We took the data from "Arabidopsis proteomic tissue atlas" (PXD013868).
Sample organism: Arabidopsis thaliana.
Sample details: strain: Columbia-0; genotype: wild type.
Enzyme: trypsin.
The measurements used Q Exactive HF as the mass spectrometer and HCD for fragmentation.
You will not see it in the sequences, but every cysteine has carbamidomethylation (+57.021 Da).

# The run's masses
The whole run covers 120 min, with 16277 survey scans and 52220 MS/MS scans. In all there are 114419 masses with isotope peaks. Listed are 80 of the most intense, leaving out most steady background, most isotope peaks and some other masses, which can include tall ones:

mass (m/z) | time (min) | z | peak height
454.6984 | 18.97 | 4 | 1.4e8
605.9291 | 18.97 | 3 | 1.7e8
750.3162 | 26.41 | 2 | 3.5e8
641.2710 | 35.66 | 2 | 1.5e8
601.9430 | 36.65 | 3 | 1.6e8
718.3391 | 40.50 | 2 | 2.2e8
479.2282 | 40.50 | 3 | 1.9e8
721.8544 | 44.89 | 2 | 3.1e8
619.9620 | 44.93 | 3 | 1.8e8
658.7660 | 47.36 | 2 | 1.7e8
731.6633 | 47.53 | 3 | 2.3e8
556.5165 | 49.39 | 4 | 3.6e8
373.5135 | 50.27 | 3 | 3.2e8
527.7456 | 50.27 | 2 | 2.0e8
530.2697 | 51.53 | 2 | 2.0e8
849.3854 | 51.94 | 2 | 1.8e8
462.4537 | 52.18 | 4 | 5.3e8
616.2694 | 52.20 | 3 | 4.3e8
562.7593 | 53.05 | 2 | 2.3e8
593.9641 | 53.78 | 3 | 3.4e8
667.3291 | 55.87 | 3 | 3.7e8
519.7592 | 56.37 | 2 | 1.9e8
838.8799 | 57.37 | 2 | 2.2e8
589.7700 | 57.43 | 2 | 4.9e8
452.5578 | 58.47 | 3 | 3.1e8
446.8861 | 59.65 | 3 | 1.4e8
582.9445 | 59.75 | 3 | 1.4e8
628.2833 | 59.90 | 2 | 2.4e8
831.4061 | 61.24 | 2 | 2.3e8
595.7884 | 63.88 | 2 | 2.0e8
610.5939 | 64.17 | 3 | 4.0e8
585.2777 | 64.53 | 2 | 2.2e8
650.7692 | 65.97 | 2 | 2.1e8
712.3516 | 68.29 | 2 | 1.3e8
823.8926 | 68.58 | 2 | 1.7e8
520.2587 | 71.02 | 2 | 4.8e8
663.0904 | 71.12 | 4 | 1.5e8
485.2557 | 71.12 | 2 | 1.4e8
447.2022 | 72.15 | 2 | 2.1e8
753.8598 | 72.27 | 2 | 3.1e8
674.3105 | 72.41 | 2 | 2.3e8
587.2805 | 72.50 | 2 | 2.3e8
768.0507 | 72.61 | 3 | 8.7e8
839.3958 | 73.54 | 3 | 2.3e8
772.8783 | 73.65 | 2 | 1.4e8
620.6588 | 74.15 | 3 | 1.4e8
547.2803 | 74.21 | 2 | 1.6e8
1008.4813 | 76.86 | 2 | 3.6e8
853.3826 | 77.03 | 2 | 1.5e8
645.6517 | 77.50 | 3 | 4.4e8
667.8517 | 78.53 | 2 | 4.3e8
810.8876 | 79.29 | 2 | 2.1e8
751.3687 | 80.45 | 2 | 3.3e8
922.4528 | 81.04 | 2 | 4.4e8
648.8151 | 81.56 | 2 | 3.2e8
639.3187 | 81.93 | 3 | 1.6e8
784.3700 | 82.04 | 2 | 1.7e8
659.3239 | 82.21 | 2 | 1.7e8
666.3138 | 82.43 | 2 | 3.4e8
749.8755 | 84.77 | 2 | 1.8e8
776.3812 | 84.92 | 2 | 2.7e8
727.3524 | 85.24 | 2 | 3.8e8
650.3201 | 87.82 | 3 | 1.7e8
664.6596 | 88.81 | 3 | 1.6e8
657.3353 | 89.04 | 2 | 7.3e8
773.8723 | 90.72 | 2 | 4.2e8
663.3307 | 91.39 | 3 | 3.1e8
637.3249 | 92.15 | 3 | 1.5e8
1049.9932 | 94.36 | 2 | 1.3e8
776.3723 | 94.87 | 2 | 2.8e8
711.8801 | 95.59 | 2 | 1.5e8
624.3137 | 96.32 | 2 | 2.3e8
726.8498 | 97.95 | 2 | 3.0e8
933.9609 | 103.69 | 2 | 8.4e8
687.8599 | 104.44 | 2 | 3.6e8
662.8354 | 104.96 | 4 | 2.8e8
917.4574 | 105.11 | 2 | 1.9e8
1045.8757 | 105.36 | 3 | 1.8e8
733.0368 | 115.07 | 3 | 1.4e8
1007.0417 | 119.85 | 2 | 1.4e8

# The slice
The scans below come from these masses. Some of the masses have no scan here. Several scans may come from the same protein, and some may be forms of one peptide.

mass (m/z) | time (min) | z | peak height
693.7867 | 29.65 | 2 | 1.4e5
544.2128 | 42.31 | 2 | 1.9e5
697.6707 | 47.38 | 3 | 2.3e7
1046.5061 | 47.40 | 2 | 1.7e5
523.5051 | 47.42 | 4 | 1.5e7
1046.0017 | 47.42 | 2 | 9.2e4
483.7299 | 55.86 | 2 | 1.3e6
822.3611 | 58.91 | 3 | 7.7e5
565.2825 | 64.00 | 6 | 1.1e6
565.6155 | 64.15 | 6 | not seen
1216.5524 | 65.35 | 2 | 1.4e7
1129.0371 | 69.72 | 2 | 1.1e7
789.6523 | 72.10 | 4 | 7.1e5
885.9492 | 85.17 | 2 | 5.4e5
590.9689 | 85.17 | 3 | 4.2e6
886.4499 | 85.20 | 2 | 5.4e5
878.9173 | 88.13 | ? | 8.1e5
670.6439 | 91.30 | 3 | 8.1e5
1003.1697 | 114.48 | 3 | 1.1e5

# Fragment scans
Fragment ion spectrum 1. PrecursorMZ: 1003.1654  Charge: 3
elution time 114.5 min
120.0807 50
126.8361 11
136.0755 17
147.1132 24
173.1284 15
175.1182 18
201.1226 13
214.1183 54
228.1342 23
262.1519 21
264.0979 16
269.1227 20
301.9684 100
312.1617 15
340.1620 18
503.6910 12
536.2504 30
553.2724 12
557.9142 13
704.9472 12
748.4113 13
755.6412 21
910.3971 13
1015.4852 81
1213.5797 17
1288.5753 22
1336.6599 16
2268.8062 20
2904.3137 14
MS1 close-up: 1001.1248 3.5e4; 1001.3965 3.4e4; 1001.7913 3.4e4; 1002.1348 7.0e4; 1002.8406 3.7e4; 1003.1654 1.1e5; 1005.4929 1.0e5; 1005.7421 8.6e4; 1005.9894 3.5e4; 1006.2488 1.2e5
Potential peptides: unassigned

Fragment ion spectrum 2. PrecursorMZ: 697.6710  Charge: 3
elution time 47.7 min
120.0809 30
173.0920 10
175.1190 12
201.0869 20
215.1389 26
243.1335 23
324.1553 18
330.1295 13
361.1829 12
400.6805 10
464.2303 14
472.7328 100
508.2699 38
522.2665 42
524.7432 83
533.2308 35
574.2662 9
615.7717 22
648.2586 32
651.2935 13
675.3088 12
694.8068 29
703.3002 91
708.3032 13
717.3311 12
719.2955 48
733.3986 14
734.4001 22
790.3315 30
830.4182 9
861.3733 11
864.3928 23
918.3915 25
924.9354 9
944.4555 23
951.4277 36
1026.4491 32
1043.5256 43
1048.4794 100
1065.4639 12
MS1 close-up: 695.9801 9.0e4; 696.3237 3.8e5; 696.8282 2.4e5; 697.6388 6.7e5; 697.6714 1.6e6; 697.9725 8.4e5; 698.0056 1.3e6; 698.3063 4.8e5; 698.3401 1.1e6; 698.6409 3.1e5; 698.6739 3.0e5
Potential peptides:
#1 LEEAHHLNVPSGVEDSTEK (almost certain, 99%)
Peaks accounted for: y4 (464.2303), y6 (708.3032), y8 (864.3928), y9 (951.4277), y10 (1048.4794), y10^2+ (524.7432), y17^2+ (924.9354), b2 (243.1335), b6 (717.3311), b7 (830.4182), b8 (944.4555), b8^2+ (472.7328), b9 (1043.5256), b9^2+ (522.2665), a2 (215.1389), internal EA-28 (173.0920), internal EA (201.0869), internal EEA (330.1295)

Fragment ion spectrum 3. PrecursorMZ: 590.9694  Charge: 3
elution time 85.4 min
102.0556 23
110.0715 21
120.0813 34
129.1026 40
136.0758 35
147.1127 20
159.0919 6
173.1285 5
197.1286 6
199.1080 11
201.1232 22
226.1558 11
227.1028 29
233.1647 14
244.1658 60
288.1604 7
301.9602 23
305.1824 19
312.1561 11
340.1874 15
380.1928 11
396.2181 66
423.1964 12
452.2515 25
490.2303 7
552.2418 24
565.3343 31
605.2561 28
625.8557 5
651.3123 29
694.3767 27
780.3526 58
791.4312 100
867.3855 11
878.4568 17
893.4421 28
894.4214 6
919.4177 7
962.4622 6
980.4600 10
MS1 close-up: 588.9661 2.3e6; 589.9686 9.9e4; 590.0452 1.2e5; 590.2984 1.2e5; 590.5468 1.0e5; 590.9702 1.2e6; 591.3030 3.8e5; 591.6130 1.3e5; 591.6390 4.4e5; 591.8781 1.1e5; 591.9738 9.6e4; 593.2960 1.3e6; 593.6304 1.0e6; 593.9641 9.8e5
Potential peptides:
#1 GDLHEVELSPELFGTK (almost certain, 99%)
Peaks accounted for: y1 (147.1127), y3 (305.1824), y4 (452.2515), y5 (565.3343), y6 (694.3767), y7 (791.4312), y7^2+ (396.2181), y8 (878.4568), b4 (423.1964), b5 (552.2418), b6 (651.3123), b7 (780.3526), b8 (893.4421), b9 (980.4600), y1-18 (129.1026), b9-18 (962.4622), internal LS-28 (173.1285), internal PE-28 (199.1080), internal LS (201.1232), internal PE (227.1028), internal PEL (340.1874), internal LHE (380.1928), immonium E (102.0556), immonium H (110.0715), immonium F (120.0813)

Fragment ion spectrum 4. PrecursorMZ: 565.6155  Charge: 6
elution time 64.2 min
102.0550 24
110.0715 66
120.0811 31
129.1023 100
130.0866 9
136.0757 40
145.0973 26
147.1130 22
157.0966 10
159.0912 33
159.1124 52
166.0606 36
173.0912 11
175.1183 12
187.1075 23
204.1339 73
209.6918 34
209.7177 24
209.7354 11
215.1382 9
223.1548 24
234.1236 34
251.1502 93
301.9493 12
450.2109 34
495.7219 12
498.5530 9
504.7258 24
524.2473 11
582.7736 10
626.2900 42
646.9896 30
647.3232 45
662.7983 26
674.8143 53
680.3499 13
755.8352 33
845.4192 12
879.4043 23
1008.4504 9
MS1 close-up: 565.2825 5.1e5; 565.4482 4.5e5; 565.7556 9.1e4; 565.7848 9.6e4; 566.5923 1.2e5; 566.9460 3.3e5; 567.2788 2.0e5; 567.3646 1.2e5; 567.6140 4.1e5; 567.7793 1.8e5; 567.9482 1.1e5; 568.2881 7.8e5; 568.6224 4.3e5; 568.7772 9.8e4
Potential peptides:
#1 IHSDALTEKLEEAHHLNVPSGVEDSTEKDGK selected as M+3 (more likely than not, 75%)
#2 IHSDALTEKLEEAHHLN(+0.98)VPSGVEDSTEKDGK selected as M+2 (less likely, 15%)
Either deamidation, or the instrument picked a heavier isotope.
Fragments explained for the first candidate: y1 (147.1130), y2 (204.1339), y8 (879.4043), y9 (1008.4504), y9^2+ (504.7258), y11^2+ (582.7736), y12^2+ (626.2900), y13^2+ (674.8143), y13^3+ (450.2109), b2 (251.1502), b5 (524.2473), b17^3+ (646.9896), y1-18 (129.1023), y1-17 (130.0866), y2-17 (187.1075), y9-18^2+ (495.7219), a2 (223.1548), internal GV (157.0966), internal LT (215.1382), immonium E (102.0550), immonium H (110.0715), b17^3+ M+1 (647.3232)

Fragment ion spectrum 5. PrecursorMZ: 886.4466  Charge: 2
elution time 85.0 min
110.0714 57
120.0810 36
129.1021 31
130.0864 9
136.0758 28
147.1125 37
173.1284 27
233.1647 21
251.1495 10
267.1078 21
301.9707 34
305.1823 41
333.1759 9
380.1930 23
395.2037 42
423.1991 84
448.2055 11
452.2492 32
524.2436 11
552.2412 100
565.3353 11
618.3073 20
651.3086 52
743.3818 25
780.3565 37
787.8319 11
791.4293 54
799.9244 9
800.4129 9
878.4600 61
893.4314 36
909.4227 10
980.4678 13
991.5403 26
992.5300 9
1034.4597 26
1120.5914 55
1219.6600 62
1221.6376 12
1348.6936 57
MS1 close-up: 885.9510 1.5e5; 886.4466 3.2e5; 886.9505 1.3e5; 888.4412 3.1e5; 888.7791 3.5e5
Potential peptides:
#1 GDLHEVELSPELFGTK selected as M+1 (almost certain, 99%)
Peaks accounted for: y1 (147.1125), y3 (305.1823), y4 (452.2492), y5 (565.3353), y7 (791.4293), y8 (878.4600), y9 (991.5403), y10 (1120.5914), y11 (1219.6600), y12 (1348.6936), y13^2+ (743.3818), y14^2+ (799.9244), b4 (423.1991), b5 (552.2412), b6 (651.3086), b7 (780.3565), b8 (893.4314), b9 (980.4678), y1-18 (129.1021), y1-17 (130.0864), a4 (395.2037), a5 (524.2436), internal LH (251.1495), internal HE (267.1078), internal LHE (380.1930), immonium H (110.0714), immonium F (120.0810)

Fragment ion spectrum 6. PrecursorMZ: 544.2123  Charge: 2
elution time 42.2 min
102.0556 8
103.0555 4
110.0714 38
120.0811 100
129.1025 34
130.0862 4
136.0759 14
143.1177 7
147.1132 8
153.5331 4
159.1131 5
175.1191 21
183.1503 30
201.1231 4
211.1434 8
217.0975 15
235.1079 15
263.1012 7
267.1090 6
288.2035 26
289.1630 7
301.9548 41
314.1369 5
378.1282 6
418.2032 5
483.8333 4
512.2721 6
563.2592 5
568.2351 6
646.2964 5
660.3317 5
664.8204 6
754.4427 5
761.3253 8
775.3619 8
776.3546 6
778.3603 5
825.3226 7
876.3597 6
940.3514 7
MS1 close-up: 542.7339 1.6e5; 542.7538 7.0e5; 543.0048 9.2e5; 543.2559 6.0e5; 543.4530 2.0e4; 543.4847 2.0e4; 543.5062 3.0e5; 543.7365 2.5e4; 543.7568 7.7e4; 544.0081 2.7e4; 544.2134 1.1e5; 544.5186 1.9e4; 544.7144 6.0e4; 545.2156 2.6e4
Potential peptides:
#1 FDDM(+15.99)CDLR (almost certain, 99%)
Peaks accounted for: y1 (175.1191), y2 (288.2035), y4 (563.2592), y6 (825.3226), y7 (940.3514), b2 (263.1012), b3 (378.1282), y5-64 (646.2964), y6-64 (761.3253), a2 (235.1079), immonium F (120.0811)

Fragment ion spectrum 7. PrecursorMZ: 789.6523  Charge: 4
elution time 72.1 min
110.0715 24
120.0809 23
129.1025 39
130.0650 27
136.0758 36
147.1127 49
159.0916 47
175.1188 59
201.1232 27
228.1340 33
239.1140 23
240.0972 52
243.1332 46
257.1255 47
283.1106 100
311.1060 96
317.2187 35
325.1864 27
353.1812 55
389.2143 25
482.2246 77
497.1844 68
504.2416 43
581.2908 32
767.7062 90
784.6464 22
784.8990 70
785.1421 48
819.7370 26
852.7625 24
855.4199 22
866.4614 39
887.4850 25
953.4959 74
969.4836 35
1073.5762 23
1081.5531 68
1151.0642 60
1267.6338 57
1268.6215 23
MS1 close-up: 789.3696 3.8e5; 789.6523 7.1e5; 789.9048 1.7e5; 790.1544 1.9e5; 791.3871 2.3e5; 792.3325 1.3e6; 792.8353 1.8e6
Potential peptides:
#1 QQIEVVGVPEEHVSGHAFHLYHLTSPDK selected as M+2 (highly likely, 90%)
Peaks accounted for: y1 (147.1127), y9 (1073.5762), y15^2+ (855.4199), y20^2+ (1151.0642), y20^3+ (767.7062), y22^3+ (819.7370), y23^3+ (852.7625), b2 (257.1255), y1-18 (129.1025), b2-18 (239.1140), b2-17 (240.0972), b3-17 (353.1812), b4-17 (482.2246), b5-17 (581.2908), prec-18^4+ (784.6464), prec-17^4+ (784.8990), internal IE (243.1332), immonium H (110.0715), immonium F (120.0809), immonium Y (136.0758)

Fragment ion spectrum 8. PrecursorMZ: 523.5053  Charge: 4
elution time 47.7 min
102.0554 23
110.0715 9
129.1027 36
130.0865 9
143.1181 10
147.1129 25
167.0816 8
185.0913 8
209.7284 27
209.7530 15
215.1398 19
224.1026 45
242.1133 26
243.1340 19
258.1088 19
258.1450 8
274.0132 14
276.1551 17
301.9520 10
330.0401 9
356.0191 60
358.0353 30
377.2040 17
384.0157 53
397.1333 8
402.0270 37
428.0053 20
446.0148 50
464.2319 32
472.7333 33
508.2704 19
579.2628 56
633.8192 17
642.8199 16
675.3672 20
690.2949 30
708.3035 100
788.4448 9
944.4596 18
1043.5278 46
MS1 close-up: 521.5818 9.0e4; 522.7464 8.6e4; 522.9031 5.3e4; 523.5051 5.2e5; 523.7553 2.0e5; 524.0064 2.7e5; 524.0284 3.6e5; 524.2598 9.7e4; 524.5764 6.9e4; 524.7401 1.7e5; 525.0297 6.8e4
Same neutral mass as scan 2, at another charge and at about the same time. Recurring here: that scan's b2, b8, b8^2+, b9, y4 and y6.
Potential peptides:
#1 LEEAHHLNVPSGVEDSTEK (almost certain, 99%)
Peaks accounted for: y1 (147.1129), y2 (276.1551), y3 (377.2040), y4 (464.2319), y5 (579.2628), y6 (708.3035), b2 (243.1340), b8 (944.4596), b8^2+ (472.7333), b9 (1043.5278), b12^2+ (642.8199), y1-18 (129.1027), y1-17 (130.0865), y2-18 (258.1450), y6-18 (690.2949), b12-18^2+ (633.8192), a2 (215.1398), internal PS-18 (167.0816), internal PS (185.0913), internal PSG-18 (224.1026), internal PSG (242.1133), immonium E (102.0554), immonium H (110.0715)

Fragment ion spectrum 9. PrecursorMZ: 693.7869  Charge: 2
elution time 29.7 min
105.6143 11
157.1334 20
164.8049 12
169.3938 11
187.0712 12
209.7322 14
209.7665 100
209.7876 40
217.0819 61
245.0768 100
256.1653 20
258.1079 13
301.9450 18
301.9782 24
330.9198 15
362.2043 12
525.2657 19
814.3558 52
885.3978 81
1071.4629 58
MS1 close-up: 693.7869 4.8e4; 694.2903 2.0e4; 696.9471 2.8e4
Potential peptides:
#1 DEAGEASSDYSGAK (highly likely, 90%)
Peaks accounted for: y4 (362.2043), y5 (525.2657), y8 (814.3558), y9 (885.3978), y11 (1071.4629), b2 (245.0768), a2 (217.0819), internal GE (187.0712), internal EAG (258.1079)

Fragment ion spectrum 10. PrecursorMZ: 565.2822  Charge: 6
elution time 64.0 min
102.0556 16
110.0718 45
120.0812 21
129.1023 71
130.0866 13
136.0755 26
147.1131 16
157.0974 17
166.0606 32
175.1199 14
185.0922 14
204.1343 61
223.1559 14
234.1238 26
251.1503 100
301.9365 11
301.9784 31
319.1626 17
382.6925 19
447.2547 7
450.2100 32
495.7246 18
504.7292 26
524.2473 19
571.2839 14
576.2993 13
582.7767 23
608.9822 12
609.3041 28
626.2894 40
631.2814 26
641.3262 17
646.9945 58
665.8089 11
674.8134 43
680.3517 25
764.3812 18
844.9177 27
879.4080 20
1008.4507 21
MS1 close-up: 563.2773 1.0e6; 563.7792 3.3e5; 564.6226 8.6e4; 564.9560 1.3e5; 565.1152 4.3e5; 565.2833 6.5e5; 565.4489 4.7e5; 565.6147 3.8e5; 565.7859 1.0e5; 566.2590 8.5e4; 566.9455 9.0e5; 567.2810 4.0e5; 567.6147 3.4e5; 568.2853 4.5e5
Potential peptides:
#1 IHSDALTEKLEEAHHLNVPSGVEDSTEKDGK selected as M+1 (highly likely, 95%)
#2 IHSDALTEKLEEAHHLN(+0.98)VPSGVEDSTEKDGK (less likely, 5%)
Either deamidation, or the instrument picked a heavier isotope.
Fragments explained for the first candidate: y1 (147.1131), y2 (204.1343), y3 (319.1626), y4 (447.2547), y5 (576.2993), y7 (764.3812), y7^2+ (382.6925), y8 (879.4080), y9 (1008.4507), y9^2+ (504.7292), y11^2+ (582.7767), y12^2+ (626.2894), y13^2+ (674.8134), y13^3+ (450.2100), b2 (251.1503), b5 (524.2473), b15^3+ (571.2839), b16^3+ (608.9822), b17^3+ (646.9945), y1-18 (129.1023), y1-17 (130.0866), y9-18^2+ (495.7246), y13-18^2+ (665.8089), a2 (223.1559), internal GV (157.0974), internal PS (185.0922), immonium E (102.0556), immonium H (110.0718)

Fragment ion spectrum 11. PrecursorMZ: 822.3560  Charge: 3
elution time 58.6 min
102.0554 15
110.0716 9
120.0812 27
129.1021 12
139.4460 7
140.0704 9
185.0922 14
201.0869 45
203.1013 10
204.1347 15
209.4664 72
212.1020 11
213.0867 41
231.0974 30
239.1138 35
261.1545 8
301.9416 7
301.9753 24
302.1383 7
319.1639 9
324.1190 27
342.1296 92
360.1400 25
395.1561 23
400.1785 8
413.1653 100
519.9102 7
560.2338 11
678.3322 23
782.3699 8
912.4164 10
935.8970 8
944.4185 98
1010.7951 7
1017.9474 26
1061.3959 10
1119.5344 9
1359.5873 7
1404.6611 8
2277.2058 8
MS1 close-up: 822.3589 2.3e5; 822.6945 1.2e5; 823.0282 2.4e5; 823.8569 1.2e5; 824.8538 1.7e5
Potential peptides:
#1 ETEAFPNSTEGLKDSYM(+15.99)TEDGK (highly likely, 90%)
Peaks accounted for: y2 (204.1347), y3 (319.1639), y9 (1061.3959), y12 (1359.5873), y17^2+ (944.4185), y18^2+ (1017.9474), b2 (231.0974), b3 (360.1400), b13 (1404.6611), y1-18 (129.1021), y3-17 (302.1383), y17-64^2+ (912.4164), y17-17^2+ (935.8970), b2-18 (213.0867), b3-18 (342.1296), b4-18 (413.1653), b5-18 (560.2338), a1 (102.0554), a2 (203.1013), internal EA (201.0869), internal PN (212.1020), immonium F (120.0812)

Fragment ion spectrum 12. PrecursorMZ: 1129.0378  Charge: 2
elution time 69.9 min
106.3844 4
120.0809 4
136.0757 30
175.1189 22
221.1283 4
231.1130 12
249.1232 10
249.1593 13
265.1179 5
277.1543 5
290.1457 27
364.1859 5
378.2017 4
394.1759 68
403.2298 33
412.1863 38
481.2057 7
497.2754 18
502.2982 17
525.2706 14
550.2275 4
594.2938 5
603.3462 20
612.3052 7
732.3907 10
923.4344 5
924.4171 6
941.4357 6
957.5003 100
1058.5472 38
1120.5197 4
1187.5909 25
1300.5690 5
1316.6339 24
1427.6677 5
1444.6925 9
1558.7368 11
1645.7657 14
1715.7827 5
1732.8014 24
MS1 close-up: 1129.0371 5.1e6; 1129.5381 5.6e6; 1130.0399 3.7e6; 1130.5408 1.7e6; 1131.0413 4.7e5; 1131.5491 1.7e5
Potential peptides:
#1 FTYISSNQEETPQETVIDR (almost certain, 99%)
Peaks accounted for: y1 (175.1189), y2 (290.1457), y3 (403.2298), y4 (502.2982), y5 (603.3462), y6 (732.3907), y8 (957.5003), y9 (1058.5472), y10 (1187.5909), y10^2+ (594.2938), y11 (1316.6339), y12 (1444.6925), y13 (1558.7368), y14 (1645.7657), y15 (1732.8014), b2 (249.1232), b3 (412.1863), b4 (525.2706), b5 (612.3052), b8 (941.4357), b11 (1300.5690), y12-17 (1427.6677), y15-17 (1715.7827), b2-18 (231.1130), b3-18 (394.1759), b8-17 (924.4171), a2 (221.1283), a4 (497.2754), prec-17^2+ (1120.5197), internal YI-28 (249.1593), internal TY (265.1179), internal YI (277.1543), internal YIS (364.1859), internal TYI (378.2017), immonium F (120.0809), immonium Y (136.0757)

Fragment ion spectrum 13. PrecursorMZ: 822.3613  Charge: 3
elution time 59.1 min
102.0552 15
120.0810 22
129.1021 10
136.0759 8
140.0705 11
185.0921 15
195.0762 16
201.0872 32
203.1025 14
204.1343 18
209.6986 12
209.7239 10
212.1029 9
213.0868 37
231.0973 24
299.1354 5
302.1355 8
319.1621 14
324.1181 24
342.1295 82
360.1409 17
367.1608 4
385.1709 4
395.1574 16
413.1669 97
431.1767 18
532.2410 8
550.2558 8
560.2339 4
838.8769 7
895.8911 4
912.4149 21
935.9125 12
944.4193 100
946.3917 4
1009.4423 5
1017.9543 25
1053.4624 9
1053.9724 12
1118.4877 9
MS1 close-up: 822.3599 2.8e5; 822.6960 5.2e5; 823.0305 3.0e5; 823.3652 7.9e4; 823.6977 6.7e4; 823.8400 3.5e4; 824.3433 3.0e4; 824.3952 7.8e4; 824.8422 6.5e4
The same precursor as scan 11. The peaks in common include that scan's b2, b3, y2, y3, y17^2+ and y18^2+.
Potential peptides:
#1 ETEAFPNSTEGLKDSYM(+15.99)TEDGK (highly likely, 90%)
Peaks accounted for: y2 (204.1343), y3 (319.1621), y8 (946.3917), y15^2+ (838.8769), y16^2+ (895.8911), y17^2+ (944.4193), y18^2+ (1017.9543), y19^2+ (1053.4624), b2 (231.0973), b3 (360.1409), b4 (431.1767), b18^2+ (1009.4423), y1-18 (129.1021), y3-17 (302.1355), y17-64^2+ (912.4149), y17-17^2+ (935.9125), b2-18 (213.0868), b3-18 (342.1295), b4-18 (413.1669), b5-18 (560.2339), a1 (102.0552), a2 (203.1025), internal EA (201.0872), internal PN (212.1029), internal PNS (299.1354), immonium F (120.0810), immonium Y (136.0759), y19^2+ M+1 (1053.9724)

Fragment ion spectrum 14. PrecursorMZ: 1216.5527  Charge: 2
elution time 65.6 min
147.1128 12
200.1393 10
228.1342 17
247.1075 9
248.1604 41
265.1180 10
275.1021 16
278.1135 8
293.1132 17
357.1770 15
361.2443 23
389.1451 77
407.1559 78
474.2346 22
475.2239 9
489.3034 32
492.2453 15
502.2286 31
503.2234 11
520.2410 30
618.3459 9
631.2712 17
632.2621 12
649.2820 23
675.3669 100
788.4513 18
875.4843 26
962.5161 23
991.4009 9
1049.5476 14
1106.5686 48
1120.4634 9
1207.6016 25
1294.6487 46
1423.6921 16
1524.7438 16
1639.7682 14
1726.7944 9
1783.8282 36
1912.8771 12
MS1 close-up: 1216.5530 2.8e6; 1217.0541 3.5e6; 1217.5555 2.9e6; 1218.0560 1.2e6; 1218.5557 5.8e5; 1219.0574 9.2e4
Potential peptides:
#1 EYNLEGSDTESTGSSSIGEQITK (almost certain, 99%)
Peaks accounted for: y1 (147.1128), y2 (248.1604), y3 (361.2443), y4 (489.3034), y5 (618.3459), y6 (675.3669), y7 (788.4513), y8 (875.4843), y9 (962.5161), y10 (1049.5476), y11 (1106.5686), y13 (1294.6487), y14 (1423.6921), y15 (1524.7438), y16 (1639.7682), y17 (1726.7944), y18 (1783.8282), y19 (1912.8771), b2 (293.1132), b3 (407.1559), b4 (520.2410), b5 (649.2820), b2-18 (275.1021), b3-18 (389.1451), b4-18 (502.2286), b5-18 (631.2712), b5-17 (632.2621), b9-18 (991.4009), a2 (265.1180), a4 (492.2453), internal NL-28 (200.1393), internal NL (228.1342), internal YN (278.1135), internal NLE (357.1770)

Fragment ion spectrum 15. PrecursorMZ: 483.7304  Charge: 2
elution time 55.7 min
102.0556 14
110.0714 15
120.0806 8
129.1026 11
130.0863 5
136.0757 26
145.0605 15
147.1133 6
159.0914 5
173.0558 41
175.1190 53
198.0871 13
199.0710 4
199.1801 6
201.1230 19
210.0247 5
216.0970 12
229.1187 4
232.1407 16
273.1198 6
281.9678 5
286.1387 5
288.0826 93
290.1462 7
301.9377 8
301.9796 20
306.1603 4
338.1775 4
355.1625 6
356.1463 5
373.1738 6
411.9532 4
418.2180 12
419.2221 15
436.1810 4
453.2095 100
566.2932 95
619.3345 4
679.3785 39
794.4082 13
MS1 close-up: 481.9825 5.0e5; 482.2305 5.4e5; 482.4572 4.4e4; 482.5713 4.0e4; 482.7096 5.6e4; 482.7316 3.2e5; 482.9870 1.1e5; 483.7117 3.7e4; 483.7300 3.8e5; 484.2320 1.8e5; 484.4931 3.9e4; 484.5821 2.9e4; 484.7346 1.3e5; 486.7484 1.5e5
Potential peptides:
#1 DGDLLYDR (almost certain, 99%)
Peaks accounted for: y1 (175.1190), y2 (290.1462), y3 (453.2095), y4 (566.2932), y5 (679.3785), y6 (794.4082), b2 (173.0558), b3 (288.0826), y2-17 (273.1198), y3-17 (436.1810), a2 (145.0605), internal DL-28 (201.1230), internal DL (229.1187), internal GDL (286.1387), immonium Y (136.0757)

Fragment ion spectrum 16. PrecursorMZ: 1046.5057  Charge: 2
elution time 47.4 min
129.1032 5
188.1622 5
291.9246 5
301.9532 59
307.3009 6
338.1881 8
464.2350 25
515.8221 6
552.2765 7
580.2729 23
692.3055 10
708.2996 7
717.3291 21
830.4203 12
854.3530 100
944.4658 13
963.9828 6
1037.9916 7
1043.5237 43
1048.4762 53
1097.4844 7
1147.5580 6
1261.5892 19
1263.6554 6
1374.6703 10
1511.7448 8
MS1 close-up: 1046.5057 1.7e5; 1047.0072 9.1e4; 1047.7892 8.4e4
Potential peptides:
#1 LEEAHHLNVPSGVEDSTEK selected as M+1 (highly likely, 90%)
Peaks accounted for: y4 (464.2350), y6 (708.2996), y10 (1048.4762), y11 (1147.5580), y12 (1261.5892), y13 (1374.6703), y14 (1511.7448), b5 (580.2729), b6 (717.3291), b7 (830.4203), b8 (944.4658), b9 (1043.5237), y1-18 (129.1032), a5 (552.2765)

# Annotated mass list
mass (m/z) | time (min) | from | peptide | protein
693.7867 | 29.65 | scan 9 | DEAGEASSDYSGAK | MTB
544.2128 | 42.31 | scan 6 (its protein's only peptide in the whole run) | FDDM(+15.99)CDLR | F12P21.4 (rests on one peptide)
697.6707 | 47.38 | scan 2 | LEEAHHLNVPSGVEDSTEK | MIC60
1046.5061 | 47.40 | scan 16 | LEEAHHLNVPSGVEDSTEK selected as M+1 | MIC60
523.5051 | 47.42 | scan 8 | LEEAHHLNVPSGVEDSTEK | MIC60
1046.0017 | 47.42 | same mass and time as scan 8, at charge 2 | LEEAHHLNVPSGVEDSTEK | MIC60
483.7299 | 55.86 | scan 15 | DGDLLYDR | MTB
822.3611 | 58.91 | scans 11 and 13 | ETEAFPNSTEGLKDSYM(+15.99)TEDGK | MIC60
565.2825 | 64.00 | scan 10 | IHSDALTEKLEEAHHLNVPSGVEDSTEKDGK selected as M+1 | MIC60
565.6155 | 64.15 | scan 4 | IHSDALTEKLEEAHHLNVPSGVEDSTEKDGK selected as M+3 (uncertain) | MIC60
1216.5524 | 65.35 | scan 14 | EYNLEGSDTESTGSSSIGEQITK | MIC60
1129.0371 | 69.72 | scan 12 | FTYISSNQEETPQETVIDR | MIC60
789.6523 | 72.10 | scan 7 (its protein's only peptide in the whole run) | QQIEVVGVPEEHVSGHAFHLYHLTSPDK selected as M+2 | DAPB2 (rests on one peptide)
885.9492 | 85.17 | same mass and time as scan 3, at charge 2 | GDLHEVELSPELFGTK | MTB
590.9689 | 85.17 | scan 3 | GDLHEVELSPELFGTK | MTB
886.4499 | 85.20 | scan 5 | GDLHEVELSPELFGTK selected as M+1 | MTB
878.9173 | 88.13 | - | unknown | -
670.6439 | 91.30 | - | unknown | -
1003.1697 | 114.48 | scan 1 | unknown | -

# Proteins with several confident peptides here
- Scans 2, 4, 8, 10, 11, 12, 13, 14 and 16: 5 peptides of MICOS complex subunit MIC60, mitochondrial (MIC60, Q9ASV5). These scans cover residues 110-140, 173-191 and 280-324 of its 650 residues.
- Scans 3, 5, 9 and 15: 3 peptides of N6-adenosine-methyltransferase non-catalytic subunit MTB (MTB, Q94AI4). These scans cover residues 237-244, 358-371 and 622-637 of its 775 residues.